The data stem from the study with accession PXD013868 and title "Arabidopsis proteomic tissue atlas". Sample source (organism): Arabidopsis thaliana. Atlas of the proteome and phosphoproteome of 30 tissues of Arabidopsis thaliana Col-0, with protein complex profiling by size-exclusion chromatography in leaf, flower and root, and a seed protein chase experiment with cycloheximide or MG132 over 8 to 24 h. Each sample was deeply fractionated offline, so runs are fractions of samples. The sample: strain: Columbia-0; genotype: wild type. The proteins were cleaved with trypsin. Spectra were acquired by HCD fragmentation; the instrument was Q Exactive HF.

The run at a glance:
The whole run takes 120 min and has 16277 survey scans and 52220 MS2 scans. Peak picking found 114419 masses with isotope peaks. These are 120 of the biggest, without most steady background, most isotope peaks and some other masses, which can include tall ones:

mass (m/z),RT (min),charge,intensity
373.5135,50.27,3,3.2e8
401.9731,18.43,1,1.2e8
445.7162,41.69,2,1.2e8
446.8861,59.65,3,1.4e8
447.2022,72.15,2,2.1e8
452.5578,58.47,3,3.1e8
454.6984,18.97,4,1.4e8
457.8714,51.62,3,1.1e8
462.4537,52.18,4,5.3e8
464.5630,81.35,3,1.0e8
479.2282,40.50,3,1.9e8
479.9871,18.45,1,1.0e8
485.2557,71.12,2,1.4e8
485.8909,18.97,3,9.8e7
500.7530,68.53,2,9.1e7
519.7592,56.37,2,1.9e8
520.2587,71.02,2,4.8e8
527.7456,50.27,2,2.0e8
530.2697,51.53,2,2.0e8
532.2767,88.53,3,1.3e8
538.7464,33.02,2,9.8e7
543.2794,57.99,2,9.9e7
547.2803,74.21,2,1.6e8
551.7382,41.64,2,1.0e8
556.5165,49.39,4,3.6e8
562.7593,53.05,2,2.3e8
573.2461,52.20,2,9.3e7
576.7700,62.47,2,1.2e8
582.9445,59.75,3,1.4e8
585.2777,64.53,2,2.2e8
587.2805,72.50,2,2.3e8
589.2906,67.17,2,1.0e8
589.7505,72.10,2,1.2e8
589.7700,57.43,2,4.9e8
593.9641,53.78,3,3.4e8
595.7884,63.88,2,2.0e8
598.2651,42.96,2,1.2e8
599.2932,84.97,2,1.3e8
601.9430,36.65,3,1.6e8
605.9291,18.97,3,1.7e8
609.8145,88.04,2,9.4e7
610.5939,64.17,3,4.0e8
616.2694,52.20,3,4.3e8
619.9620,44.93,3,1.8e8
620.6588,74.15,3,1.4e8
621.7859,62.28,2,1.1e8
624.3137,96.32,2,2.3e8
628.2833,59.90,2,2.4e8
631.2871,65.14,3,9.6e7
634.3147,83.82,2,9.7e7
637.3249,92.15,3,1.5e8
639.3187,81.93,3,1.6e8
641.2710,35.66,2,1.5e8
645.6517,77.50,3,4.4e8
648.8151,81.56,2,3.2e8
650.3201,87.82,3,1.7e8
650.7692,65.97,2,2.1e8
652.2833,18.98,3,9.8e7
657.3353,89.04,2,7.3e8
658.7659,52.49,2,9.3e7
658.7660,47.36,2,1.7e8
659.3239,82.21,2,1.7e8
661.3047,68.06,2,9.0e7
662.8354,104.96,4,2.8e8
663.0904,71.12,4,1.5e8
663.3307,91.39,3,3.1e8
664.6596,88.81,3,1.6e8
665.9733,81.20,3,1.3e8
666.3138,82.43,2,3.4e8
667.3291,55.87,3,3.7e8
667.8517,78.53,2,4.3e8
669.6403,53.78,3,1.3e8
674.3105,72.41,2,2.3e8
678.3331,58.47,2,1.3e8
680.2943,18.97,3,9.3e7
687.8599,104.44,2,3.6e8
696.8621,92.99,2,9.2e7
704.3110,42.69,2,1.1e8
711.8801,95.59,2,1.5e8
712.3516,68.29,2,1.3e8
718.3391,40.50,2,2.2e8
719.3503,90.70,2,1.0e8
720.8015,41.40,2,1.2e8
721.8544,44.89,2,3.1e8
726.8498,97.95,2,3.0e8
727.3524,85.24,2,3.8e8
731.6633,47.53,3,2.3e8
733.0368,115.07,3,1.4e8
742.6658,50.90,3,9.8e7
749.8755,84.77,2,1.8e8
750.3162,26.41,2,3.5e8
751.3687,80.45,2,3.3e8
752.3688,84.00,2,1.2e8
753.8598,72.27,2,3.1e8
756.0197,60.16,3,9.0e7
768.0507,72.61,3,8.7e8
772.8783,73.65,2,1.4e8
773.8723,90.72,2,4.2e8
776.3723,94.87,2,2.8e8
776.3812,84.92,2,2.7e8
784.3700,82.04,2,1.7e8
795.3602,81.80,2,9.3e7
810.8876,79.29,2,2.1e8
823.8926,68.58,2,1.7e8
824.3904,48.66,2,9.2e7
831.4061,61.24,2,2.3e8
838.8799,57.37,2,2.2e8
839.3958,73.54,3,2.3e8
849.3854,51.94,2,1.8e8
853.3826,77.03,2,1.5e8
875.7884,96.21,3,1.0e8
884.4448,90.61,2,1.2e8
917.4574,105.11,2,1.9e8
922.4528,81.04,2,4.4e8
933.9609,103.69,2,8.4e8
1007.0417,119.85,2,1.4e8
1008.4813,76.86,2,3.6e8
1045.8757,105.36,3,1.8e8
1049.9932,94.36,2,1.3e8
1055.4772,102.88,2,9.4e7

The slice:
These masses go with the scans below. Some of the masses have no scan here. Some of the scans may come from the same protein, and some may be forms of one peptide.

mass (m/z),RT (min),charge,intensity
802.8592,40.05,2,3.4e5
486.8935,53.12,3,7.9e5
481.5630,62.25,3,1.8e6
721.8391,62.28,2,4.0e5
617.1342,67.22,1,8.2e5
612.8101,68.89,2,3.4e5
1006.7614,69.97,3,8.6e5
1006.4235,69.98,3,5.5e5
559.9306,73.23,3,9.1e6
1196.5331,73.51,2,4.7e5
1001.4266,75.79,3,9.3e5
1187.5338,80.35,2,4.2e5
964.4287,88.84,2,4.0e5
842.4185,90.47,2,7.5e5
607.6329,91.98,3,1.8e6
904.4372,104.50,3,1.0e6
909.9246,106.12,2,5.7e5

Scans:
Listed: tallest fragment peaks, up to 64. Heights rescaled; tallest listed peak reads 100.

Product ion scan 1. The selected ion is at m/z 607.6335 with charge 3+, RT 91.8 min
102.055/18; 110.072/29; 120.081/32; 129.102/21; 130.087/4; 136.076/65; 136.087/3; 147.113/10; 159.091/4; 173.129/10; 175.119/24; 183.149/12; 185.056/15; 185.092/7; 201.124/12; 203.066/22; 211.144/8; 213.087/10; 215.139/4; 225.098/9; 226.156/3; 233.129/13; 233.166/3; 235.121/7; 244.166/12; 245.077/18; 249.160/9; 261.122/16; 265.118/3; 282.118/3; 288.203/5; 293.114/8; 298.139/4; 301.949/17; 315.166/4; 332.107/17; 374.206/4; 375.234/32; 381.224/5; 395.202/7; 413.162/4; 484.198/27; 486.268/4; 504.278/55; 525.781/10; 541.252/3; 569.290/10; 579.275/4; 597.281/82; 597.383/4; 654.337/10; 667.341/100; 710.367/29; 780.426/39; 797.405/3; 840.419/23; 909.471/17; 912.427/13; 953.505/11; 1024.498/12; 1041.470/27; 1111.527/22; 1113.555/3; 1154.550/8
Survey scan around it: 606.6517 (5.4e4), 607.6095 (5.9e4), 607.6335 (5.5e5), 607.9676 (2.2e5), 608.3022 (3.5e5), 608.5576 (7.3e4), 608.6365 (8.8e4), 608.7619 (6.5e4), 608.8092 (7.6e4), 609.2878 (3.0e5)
Labelled peaks:
mz,ion
175.119,y1 +R
288.203,y2 +I
375.234,y3 +S
504.278,y4 +E
667.341,y5 +Y
780.426,y6 +L
909.471,y7 +E
1024.498,y8 +D
1111.527,y9 +S
225.098,b2 +SH
282.118,b3 +G
413.162,b4 +M
484.198,b5 +A
597.281,b6 +L
710.367,b7 +I
797.405,b8 +S
912.427,b9 +D
1041.470,b10 +E
1154.550,b11 +L
486.268,y4-H2O
579.275,b6-H2O
569.290,a6
173.129,internal IS-CO
185.056,internal SD-H2O
201.124,internal IS
203.066,internal SD
245.077,internal DE
265.118,internal YE-CO
293.114,internal YE
332.107,internal SDE
102.055,imm. E
110.072,imm. H
136.076,imm. Y
Best hit: SHGMALISDELYESIR
Confidence in the match: 99%

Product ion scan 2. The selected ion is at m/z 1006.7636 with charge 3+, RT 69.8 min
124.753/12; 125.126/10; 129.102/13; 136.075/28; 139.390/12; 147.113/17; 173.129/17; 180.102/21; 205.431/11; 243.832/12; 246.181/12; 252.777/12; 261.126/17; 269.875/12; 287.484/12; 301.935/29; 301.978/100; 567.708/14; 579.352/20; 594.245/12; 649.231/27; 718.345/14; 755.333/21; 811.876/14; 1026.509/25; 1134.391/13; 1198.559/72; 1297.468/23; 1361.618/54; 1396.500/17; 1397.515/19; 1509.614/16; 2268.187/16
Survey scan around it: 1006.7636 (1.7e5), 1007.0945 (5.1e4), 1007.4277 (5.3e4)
Labelled peaks:
mz,ion
147.113,y1 +K
246.181,y2 +V
579.352,y5 +GYL
1026.509,y10
1198.559,y12 +GD
1361.618,y13 +Y
1134.391,b10
567.708,b10++
1297.468,b11 +Y
649.231,b11++
1509.614,b13 +VI
129.102,y1-H2O
261.126,internal IM[Oxidation]
136.075,imm. Y
Best hit: SEC[Carbamidomethyl]HSGSTC[Carbamidomethyl]QYVIM[Oxidation]YGDGSSTN[Deamidated]GYLVK as its M+1 isotope
Confidence in the match: 90%

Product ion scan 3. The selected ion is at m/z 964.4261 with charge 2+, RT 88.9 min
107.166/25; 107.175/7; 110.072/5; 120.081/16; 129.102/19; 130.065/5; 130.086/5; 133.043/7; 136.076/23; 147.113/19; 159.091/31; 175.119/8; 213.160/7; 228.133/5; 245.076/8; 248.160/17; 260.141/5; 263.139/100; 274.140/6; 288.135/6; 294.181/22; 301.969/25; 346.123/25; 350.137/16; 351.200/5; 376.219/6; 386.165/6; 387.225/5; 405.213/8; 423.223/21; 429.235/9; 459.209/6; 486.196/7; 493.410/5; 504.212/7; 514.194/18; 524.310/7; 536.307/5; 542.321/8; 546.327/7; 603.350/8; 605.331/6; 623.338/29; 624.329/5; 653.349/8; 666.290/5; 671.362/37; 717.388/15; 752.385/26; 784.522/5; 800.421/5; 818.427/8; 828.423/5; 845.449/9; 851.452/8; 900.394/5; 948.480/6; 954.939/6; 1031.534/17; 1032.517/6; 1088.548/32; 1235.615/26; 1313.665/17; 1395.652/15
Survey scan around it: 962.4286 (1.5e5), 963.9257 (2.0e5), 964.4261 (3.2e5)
Labelled peaks:
mz,ion
147.113,y1 +K
248.160,y2 +T
376.219,y3 +Q
546.327,y5 +GL
603.350,y6 +G
717.388,y7 +N
845.449,y8 +Q
423.223,y8++
1031.534,y9 +W
1088.548,y10 +G
1235.615,y11 +F
1395.652,y12 +C[Carbamidomethyl]
245.076,b2 +ED
346.123,b3 +T
129.102,y1-H2O
130.086,y1-NH3
828.423,y8-NH3
514.194,b4-H2O
228.133,internal GGL
120.081,imm. F
133.043,imm. C(cam)
159.091,imm. W
Best hit: EDTWC[Carbamidomethyl]FGWQNGGLQTK as its M+1 isotope
Confidence in the match: 99%

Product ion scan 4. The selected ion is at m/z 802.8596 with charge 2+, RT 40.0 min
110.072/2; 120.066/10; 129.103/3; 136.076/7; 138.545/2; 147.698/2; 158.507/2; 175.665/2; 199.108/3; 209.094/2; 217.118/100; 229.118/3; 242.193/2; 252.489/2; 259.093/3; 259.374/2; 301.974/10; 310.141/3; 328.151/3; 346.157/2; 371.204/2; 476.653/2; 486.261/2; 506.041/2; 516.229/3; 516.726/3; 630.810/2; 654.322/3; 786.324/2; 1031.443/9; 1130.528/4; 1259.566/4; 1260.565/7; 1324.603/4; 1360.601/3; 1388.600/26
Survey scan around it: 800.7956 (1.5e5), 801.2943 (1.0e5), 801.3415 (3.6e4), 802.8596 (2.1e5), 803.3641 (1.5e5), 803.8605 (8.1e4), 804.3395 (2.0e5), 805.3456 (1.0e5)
Labelled peaks:
mz,ion
120.066,y1 +T
217.118,y2 +P
346.157,y3 +E
371.204,b3 +VDR
654.322,b6 +PAD
1031.443,b9 +ETM[Oxidation]
516.229,b9++
1130.528,b10 +V
1259.566,b11 +E
1388.600,b12 +E
199.108,y2-H2O
328.151,y3-H2O
1324.603,b12-CH4SO
1360.601,a12
229.118,internal VE
259.093,internal EE
516.726,b9++ isotope
Best hit: VDRPADETM[Oxidation]VEEPT
Confidence in the match: 99%

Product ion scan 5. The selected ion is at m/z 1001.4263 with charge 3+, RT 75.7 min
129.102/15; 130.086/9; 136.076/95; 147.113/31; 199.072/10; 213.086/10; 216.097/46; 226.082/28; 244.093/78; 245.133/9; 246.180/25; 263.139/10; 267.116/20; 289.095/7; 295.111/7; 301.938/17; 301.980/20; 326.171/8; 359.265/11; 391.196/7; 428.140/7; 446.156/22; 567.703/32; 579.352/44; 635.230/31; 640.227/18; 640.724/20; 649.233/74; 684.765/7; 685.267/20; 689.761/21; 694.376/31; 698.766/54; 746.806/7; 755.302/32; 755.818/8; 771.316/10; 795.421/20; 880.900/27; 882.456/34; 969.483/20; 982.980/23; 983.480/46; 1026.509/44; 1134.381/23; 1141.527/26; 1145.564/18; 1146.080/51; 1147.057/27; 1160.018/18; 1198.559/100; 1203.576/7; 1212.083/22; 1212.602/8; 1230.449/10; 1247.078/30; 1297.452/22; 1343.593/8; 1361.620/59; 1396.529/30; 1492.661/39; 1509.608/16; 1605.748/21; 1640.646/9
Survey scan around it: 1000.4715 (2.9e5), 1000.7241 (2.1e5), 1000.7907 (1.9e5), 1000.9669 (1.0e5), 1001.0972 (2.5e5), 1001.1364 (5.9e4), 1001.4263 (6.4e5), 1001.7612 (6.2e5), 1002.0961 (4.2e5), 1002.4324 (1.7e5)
Labelled peaks:
mz,ion
147.113,y1 +K
246.180,y2 +V
359.265,y3 +L
579.352,y5 +GY
694.376,y6 +N[Deamidated]
795.421,y7 +T
882.456,y8 +S
969.483,y9 +S
1026.509,y10 +G
1141.527,y11 +D
1198.559,y12 +G
1361.620,y13 +Y
1492.661,y14 +M
1605.748,y15 +I
1134.381,b10
567.703,b10++
1297.452,b11 +Y
649.233,b11++
1396.529,b12 +V
698.766,b12++
1509.608,b13 +I
755.302,b13++
1640.646,b14 +M
129.102,y1-H2O
130.086,y1-NH3
1343.593,y13-H2O
199.072,b2-H2O
640.724,b11-NH3++
689.761,b12-H2O++
245.133,internal IM
263.139,internal YV
267.116,internal MY-CO
289.095,internal C[Carbamidomethyl]Q
295.111,internal MY
391.196,internal QYV
136.076,imm. Y
Best hit: SEC[Carbamidomethyl]HSGSTC[Carbamidomethyl]QYVIMYGDGSSTN[Deamidated]GYLVK as its M+1 isotope
Confidence in the match: 90%

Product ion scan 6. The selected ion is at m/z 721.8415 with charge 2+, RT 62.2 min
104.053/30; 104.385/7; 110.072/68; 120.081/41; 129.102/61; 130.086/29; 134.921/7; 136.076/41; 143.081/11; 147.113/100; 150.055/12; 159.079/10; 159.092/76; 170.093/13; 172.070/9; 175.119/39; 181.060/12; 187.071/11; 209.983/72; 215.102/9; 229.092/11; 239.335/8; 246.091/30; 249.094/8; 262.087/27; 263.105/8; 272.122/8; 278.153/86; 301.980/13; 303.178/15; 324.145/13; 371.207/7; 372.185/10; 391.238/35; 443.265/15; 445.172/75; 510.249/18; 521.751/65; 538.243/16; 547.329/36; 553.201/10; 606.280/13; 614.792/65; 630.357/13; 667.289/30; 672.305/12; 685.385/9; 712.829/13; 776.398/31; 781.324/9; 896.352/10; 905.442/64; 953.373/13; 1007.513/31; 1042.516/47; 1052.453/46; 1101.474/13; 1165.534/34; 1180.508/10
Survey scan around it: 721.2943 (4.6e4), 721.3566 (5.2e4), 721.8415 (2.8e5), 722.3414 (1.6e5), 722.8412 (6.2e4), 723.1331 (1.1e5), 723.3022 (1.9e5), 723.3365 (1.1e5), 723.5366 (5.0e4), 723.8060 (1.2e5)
Labelled peaks:
mz,ion
147.113,y1 +K
278.153,y2 +M
391.238,y3 +L
547.329,y5 +GV
776.398,y7 +ND
905.442,y8 +E
1042.516,y9 +H
521.751,y9++
614.792,y10++ +W
672.305,y11++ +D
215.102,b2 +VD
538.243,b4 +WH
667.289,b5 +E
781.324,b6 +N
896.352,b7 +D
953.373,b8 +G
1052.453,b9 +V
1165.534,b10 +L
129.102,y1-H2O
130.086,y1-NH3
606.280,y10-NH3++
510.249,a4
712.829,prec-H2O++
272.122,internal DGV
324.145,internal WH
104.053,imm. M
110.072,imm. H
159.092,imm. W
Best hit: VDWHENDGVLMK
Confidence in the match: 99%

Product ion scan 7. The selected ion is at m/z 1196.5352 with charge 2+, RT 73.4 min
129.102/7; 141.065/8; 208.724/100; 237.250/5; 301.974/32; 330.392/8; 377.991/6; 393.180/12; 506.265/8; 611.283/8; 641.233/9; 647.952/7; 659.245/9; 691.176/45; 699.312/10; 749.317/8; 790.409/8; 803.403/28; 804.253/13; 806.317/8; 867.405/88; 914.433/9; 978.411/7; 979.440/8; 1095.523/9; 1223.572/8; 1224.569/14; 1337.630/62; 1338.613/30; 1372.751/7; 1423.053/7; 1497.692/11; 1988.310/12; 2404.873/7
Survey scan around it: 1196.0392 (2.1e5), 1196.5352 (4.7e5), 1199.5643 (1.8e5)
Labelled peaks:
mz,ion
699.312,y6
867.405,y8 +PA
1095.523,y10 +VQ[Deamidated]
1224.569,y11 +E
1337.630,y12 +I
1497.692,y13 +C[Carbamidomethyl]
129.102,y1-H2O
979.440,y9-NH3
659.245,b7-NH3
806.317,b8-NH3
Best hit: FANGDGNFAC[Carbamidomethyl]IEVQ[Deamidated]PAGGQYM[Oxidation]K as its M+1 isotope
Confidence in the match: 50%
Close rivals: FANGDGNFAC[Carbamidomethyl]IEVQPAGGQYM[Oxidation]K as its M+2 isotope 40%
Deamidation and a 13C precursor both add about 1 Da.

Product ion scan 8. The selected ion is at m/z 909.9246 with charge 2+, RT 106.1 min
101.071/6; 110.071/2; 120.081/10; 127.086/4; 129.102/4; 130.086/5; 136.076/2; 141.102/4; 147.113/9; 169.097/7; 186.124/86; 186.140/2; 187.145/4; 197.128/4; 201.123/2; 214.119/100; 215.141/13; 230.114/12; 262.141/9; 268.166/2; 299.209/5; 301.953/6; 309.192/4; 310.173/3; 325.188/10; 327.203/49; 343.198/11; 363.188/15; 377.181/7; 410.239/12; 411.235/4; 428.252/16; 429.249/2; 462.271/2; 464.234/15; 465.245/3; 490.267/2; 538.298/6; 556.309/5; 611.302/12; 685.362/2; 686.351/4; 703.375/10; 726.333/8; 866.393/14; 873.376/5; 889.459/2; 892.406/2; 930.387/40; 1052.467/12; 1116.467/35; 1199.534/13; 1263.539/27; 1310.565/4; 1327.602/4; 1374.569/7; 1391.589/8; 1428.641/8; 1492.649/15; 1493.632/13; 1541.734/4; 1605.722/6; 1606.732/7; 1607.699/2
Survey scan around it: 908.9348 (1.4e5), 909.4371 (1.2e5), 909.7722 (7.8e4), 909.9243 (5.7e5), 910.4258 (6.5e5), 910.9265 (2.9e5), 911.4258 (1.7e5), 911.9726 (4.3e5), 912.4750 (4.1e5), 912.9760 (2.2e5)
Labelled peaks:
mz,ion
147.113,y1 +K
262.141,y2 +D
363.188,y3 +T
464.234,y4 +T
611.302,y5 +F
726.333,y6 +D
873.376,y7 +M[Oxidation]
930.387,y8 +G
1116.467,y9 +W
1263.539,y10 +F
1391.589,y11 +Q
1492.649,y12 +T
1605.722,y13 +L
214.119,b2 +NV
327.203,b3 +L
428.252,b4 +T
556.309,b5 +Q
703.375,b6 +F
889.459,b7 +W
129.102,y1-H2O
130.086,y1-NH3
866.393,y8-CH4SO
1052.467,y9-CH4SO
1199.534,y10-CH4SO
1327.602,y11-CH4SO
1374.569,y11-NH3
1428.641,y12-CH4SO
1541.734,y13-CH4SO
309.192,b3-H2O
310.173,b3-NH3
410.239,b4-H2O
538.298,b5-H2O
685.362,b6-H2O
686.351,b6-NH3
186.124,a2
299.209,a3
187.145,internal LT-CO
197.128,internal LT-H2O
215.141,internal LT
230.114,internal TQ
325.188,internal LTQ-H2O
343.198,internal LTQ
377.181,internal TQF
490.267,internal LTQF
101.071,imm. Q
120.081,imm. F
1606.732,y13 isotope
Best hit: NVLTQFWGM[Oxidation]DFTTDK
Confidence in the match: 99%

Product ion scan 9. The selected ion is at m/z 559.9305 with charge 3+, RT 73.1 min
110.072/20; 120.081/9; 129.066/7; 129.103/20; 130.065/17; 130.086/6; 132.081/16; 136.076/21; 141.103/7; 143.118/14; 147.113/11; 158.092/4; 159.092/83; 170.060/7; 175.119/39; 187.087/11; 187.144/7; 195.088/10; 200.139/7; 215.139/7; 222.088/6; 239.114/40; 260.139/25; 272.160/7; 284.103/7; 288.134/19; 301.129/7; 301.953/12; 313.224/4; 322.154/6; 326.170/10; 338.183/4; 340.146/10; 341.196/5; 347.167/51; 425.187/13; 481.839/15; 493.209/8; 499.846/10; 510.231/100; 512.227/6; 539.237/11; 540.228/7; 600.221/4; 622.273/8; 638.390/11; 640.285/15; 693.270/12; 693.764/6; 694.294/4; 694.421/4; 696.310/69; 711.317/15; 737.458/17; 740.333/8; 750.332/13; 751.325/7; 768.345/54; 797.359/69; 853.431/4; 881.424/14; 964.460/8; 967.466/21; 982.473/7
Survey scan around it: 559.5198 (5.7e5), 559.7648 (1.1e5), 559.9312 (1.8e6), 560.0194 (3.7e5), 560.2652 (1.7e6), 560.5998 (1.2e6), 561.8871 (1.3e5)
Labelled peaks:
mz,ion
175.119,y1 +R
347.167,y3 +GD
510.231,y4 +Y
696.310,y5 +W
797.359,y6 +T
967.466,y8 +GI
239.114,b2 +TH
539.237,b4 +WN
640.285,b5 +T
711.317,b6 +A
768.345,b7 +G
881.424,b8 +I
982.473,b9 +T
158.092,y1-NH3
493.209,y4-NH3
340.146,y5-NH3++
622.273,b5-H2O
694.294,b6-NH3
750.332,b7-H2O
964.460,b9-H2O
853.431,a8
129.066,internal AG
187.144,internal IT-CO
215.139,internal IT
260.139,internal TW-CO
272.160,internal GIT
288.134,internal TW
301.129,internal WN
110.072,imm. H
136.076,imm. Y
159.092,imm. W
Best hit: THWNTAGITWYGDR
Confidence in the match: 99%
Apparently also in the isolation window: AKIPLDVIWNDDDHM[Oxidation]DGHK, charge 4, m/z 559.52; its peaks: y1 147.113, b2 200.139, b3 313.224, y3 341.196, b6 638.390, b7 737.458

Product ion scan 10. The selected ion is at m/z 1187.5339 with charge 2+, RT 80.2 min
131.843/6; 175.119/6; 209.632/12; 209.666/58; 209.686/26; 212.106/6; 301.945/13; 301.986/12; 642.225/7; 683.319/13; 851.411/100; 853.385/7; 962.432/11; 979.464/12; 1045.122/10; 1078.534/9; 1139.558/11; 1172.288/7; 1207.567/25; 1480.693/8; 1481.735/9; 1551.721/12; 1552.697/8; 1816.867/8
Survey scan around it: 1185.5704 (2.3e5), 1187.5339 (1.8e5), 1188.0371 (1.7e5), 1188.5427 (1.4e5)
Labelled peaks:
mz,ion
683.319,y6
851.411,y8 +PA
979.464,y9 +Q
1078.534,y10 +V
1207.567,y11 +E
1480.693,y13 +C[Carbamidomethyl]I
1551.721,y14 +A
962.432,y9-NH3
Best hit: FANGDGNFAC[Carbamidomethyl]IEVQPAGGQYMK
Confidence in the match: 90%

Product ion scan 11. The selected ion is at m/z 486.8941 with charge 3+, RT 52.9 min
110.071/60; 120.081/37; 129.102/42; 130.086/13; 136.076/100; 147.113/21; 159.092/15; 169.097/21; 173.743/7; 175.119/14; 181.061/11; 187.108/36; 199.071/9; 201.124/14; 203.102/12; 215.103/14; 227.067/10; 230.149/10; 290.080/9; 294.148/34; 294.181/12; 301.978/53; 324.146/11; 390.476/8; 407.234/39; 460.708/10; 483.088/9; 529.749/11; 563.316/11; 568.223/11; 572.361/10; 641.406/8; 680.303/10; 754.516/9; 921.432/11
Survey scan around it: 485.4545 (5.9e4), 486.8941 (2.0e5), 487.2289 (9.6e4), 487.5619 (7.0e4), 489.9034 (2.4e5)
Relative to scan 6, the neutral mass is about 15.99 Da heavier. The peaks in common include scan 6's b2 and y1. Shifted by that mass, divided by the ion's charge: scan 6's y2 to 294.148, y3 to 407.234, y5 to 563.316, y8 to 921.432, y9++ to 529.749.
Labelled peaks:
mz,ion
147.113,y1 +K
294.148,y2 +M[Oxidation]
407.234,y3 +L
563.316,y5 +GV
921.432,y8 +END
529.749,y9++ +H
680.303,y11++ +DW
215.103,b2 +VD
129.102,y1-H2O
130.086,y1-NH3
230.149,y2-CH4SO
187.108,a2
110.071,imm. H
159.092,imm. W
Best hit: VDWHENDGVLM[Oxidation]K
Confidence in the match: 99%

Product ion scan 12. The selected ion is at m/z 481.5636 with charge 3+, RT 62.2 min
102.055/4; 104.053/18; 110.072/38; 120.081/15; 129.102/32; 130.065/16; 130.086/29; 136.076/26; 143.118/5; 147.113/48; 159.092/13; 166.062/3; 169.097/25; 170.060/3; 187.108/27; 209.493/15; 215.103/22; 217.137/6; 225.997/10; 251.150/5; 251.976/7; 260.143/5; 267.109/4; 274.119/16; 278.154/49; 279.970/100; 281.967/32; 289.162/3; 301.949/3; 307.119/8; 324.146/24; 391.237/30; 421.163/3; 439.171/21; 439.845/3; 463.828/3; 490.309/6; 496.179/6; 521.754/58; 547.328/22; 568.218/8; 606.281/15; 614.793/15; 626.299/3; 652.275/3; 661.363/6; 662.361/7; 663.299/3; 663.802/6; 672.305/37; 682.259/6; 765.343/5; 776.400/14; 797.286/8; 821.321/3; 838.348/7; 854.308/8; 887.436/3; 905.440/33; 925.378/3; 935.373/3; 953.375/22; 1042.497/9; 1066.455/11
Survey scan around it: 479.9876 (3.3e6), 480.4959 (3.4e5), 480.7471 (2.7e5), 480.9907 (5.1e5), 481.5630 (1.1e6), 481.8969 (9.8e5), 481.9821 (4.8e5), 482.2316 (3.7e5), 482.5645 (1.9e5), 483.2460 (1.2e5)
Same neutral mass as scan 6, at another charge and at about the same time. The peaks in common include that scan's y3, y5, y7, y8, y9, y9++, y10++ and y11++.
Labelled peaks:
mz,ion
147.113,y1 +K
278.154,y2 +M
391.237,y3 +L
490.309,y4 +V
547.328,y5 +G
776.400,y7 +ND
905.440,y8 +E
1042.497,y9 +H
521.754,y9++
614.793,y10++ +W
672.305,y11++ +D
215.103,b2 +VD
953.375,b8
129.102,y1-H2O
130.086,y1-NH3
260.143,y2-H2O
887.436,y8-H2O
606.281,y10-NH3++
663.299,y11-H2O++
935.373,b8-H2O
187.108,a2
925.378,a8
267.109,internal HE
324.146,internal WH
439.171,internal DWH
496.179,internal HEND
568.218,internal DWHE
102.055,imm. E
104.053,imm. M
110.072,imm. H
159.092,imm. W
Best hit: VDWHENDGVLMK
Confidence in the match: 99%

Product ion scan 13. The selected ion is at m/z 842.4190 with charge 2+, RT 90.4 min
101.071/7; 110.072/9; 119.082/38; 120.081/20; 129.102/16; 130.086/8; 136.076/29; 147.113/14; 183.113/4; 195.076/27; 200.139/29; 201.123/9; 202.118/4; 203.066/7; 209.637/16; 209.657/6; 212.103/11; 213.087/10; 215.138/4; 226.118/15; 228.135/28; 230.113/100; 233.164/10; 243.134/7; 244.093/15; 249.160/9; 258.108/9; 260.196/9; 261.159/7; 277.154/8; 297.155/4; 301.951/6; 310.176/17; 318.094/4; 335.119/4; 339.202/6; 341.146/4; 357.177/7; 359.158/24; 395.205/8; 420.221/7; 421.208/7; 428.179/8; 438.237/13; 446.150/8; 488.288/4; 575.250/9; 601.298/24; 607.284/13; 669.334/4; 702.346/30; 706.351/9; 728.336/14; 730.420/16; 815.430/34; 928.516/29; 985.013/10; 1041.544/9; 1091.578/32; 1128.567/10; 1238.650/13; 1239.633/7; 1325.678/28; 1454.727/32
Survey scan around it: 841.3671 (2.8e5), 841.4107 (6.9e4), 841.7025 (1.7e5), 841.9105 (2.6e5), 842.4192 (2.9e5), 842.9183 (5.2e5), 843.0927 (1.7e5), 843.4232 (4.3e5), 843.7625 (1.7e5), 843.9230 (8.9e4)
Labelled peaks:
mz,ion
147.113,y1 +K
310.176,y2 +Y
438.237,y3 +Q
601.298,y4 +Y
702.346,y5 +T
815.430,y6 +L
928.516,y7 +L
1091.578,y8 +Y
1238.650,y9 +F
1325.678,y10 +S
1454.727,y11 +E
230.113,b2 +TQ
359.158,b3 +E
129.102,y1-H2O
130.086,y1-NH3
420.221,y3-H2O
421.208,y3-NH3
212.103,b2-H2O
213.087,b2-NH3
341.146,b3-H2O
428.179,b4-H2O
575.250,b5-H2O
202.118,a2
215.138,internal LT
249.160,internal YL-CO
258.108,internal QE
277.154,internal YL
101.071,imm. Q
120.081,imm. F
136.076,imm. Y
Best hit: TQESFYLLTYQYK
Confidence in the match: 99%

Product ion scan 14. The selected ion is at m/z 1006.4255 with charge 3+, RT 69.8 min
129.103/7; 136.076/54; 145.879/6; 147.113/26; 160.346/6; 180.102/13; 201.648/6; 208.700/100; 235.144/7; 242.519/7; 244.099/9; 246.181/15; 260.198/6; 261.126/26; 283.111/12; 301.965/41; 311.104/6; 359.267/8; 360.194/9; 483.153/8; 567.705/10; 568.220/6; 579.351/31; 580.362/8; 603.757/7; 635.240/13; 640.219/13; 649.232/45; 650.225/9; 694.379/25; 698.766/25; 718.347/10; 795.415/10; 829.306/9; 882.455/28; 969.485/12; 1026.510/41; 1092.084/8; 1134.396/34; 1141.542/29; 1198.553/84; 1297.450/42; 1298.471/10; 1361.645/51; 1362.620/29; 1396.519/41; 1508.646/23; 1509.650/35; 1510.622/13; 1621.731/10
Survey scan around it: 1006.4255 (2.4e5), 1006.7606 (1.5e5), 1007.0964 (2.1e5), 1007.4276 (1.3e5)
Labelled peaks:
mz,ion
147.113,y1 +K
246.181,y2 +V
359.267,y3 +L
579.351,y5 +GY
694.379,y6 +N[Deamidated]
795.415,y7 +T
882.455,y8 +S
969.485,y9 +S
1026.510,y10 +G
1141.542,y11 +D
1198.553,y12 +G
1361.645,y13 +Y
1508.646,y14 +M[Oxidation]
1621.731,y15 +I
1134.396,b10
567.705,b10++
1297.450,b11 +Y
649.232,b11++
1396.519,b12 +V
698.766,b12++
129.103,y1-H2O
640.219,b6-H2O
261.126,internal IM[Oxidation]
283.111,internal M[Oxidation]Y-CO
311.104,internal M[Oxidation]Y
360.194,internal VIM[Oxidation]
483.153,internal M[Oxidation]YGD
136.076,imm. Y
1509.650,y14 isotope
Best hit: SEC[Carbamidomethyl]HSGSTC[Carbamidomethyl]QYVIM[Oxidation]YGDGSSTN[Deamidated]GYLVK
Confidence in the match: 99%

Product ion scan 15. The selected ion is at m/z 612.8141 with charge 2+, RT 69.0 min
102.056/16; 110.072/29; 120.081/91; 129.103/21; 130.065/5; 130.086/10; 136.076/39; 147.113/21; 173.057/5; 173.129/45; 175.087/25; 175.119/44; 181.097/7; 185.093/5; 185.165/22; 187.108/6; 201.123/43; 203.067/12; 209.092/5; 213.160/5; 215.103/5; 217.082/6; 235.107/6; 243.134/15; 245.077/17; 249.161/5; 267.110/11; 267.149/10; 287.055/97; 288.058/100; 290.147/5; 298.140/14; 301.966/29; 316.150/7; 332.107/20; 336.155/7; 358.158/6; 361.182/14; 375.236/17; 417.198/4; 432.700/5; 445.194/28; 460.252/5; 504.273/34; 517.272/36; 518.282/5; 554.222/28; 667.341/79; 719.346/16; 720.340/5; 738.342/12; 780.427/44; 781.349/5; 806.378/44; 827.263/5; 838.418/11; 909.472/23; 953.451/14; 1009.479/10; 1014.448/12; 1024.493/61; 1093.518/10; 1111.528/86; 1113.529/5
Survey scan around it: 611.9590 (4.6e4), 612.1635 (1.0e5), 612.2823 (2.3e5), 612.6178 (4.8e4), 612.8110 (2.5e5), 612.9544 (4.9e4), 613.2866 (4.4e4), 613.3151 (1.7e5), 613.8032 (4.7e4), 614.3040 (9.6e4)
Relative to scan 1, the neutral mass is about 596.27 Da lighter. The peaks in common include that scan's y1, y3, y4, y5, y6, y7, y8 and y9. Shifted by that mass: scan 1's b10 to 445.194 (b4 here).
Labelled peaks:
mz,ion
175.119,y1 +R
375.236,y3 +SI
504.273,y4 +E
667.341,y5 +Y
780.427,y6 +L
909.472,y7 +E
1024.493,y8 +D
1111.528,y9 +S
201.123,b2 +IS
316.150,b3 +D
445.194,b4 +E
1093.518,y9-H2O
298.140,b3-H2O
173.129,a2
417.198,a4
203.067,internal SD
217.082,internal ES
243.134,internal EL
245.077,internal DE
332.107,internal SDE
358.158,internal DEL
102.056,imm. E
136.076,imm. Y
Best hit: ISDELYESIR
Confidence in the match: 90%

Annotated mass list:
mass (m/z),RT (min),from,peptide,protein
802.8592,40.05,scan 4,VDRPADETM[Oxidation]VEEPT,RPS3AB
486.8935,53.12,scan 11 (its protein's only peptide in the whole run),VDWHENDGVLM[Oxidation]K,At5g04060 (rests on one peptide)
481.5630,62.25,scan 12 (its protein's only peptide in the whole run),VDWHENDGVLMK,At5g04060 (rests on one peptide)
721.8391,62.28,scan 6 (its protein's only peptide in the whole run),VDWHENDGVLMK,At5g04060 (rests on one peptide)
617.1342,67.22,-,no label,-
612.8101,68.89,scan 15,ISDELYESIR,SCPL11 (or a close relative)
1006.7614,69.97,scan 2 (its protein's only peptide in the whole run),SEC[Carbamidomethyl]HSGSTC[Carbamidomethyl]QYVIM[Oxidation]YGDGSSTN[Deamidated]GYLVK as its M+1 isotope,Eukaryotic aspartyl protease family protein (Q9M8R6) (rests on one peptide)
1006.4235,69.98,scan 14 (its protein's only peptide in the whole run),SEC[Carbamidomethyl]HSGSTC[Carbamidomethyl]QYVIM[Oxidation]YGDGSSTN[Deamidated]GYLVK,Eukaryotic aspartyl protease family protein (Q9M8R6) (rests on one peptide)
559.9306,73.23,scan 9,THWNTAGITWYGDR,EXPB5
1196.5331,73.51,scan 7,FANGDGNFAC[Carbamidomethyl]IEVQ[Deamidated]PAGGQYM[Oxidation]K as its M+1 isotope (uncertain),EXPB5
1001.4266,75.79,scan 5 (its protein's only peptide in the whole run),SEC[Carbamidomethyl]HSGSTC[Carbamidomethyl]QYVIMYGDGSSTN[Deamidated]GYLVK as its M+1 isotope,Eukaryotic aspartyl protease family protein (Q9M8R6) (rests on one peptide)
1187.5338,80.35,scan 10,FANGDGNFAC[Carbamidomethyl]IEVQPAGGQYMK,EXPB5
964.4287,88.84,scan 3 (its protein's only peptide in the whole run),EDTWC[Carbamidomethyl]FGWQNGGLQTK as its M+1 isotope,Eukaryotic aspartyl protease family protein (Q9M8R6) (rests on one peptide)
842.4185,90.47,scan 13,TQESFYLLTYQYK,CCZ1B
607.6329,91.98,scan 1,SHGMALISDELYESIR,SCPL11 (or a close relative)
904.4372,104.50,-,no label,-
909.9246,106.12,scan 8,NVLTQFWGM[Oxidation]DFTTDK,RPS3AB

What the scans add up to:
- Scans 1 and 15: 2 peptides of Serine carboxypeptidase-like 11 (SCPL11, Q2V465). These scans cover residues 225-240 of its 433 residues. Each could also come from a close relative.
- Scans 2, 3, 5 and 14: 2 peptides of Eukaryotic aspartyl protease family protein (At3g02740, Q9M8R6). These scans cover residues 156-182 and 390-405 of its 488 residues.
- Scans 4 and 8: 2 peptides of Small ribosomal subunit protein eS1y (RPS3AB, Q42262). These scans cover residues 95-109 and 244-257 of its 262 residues.
- Scans 7, 9 and 10: 2 peptides of Expansin-B5 (EXPB5, Q9M203). These scans cover residues 32-45 and 180-201 of its 264 residues.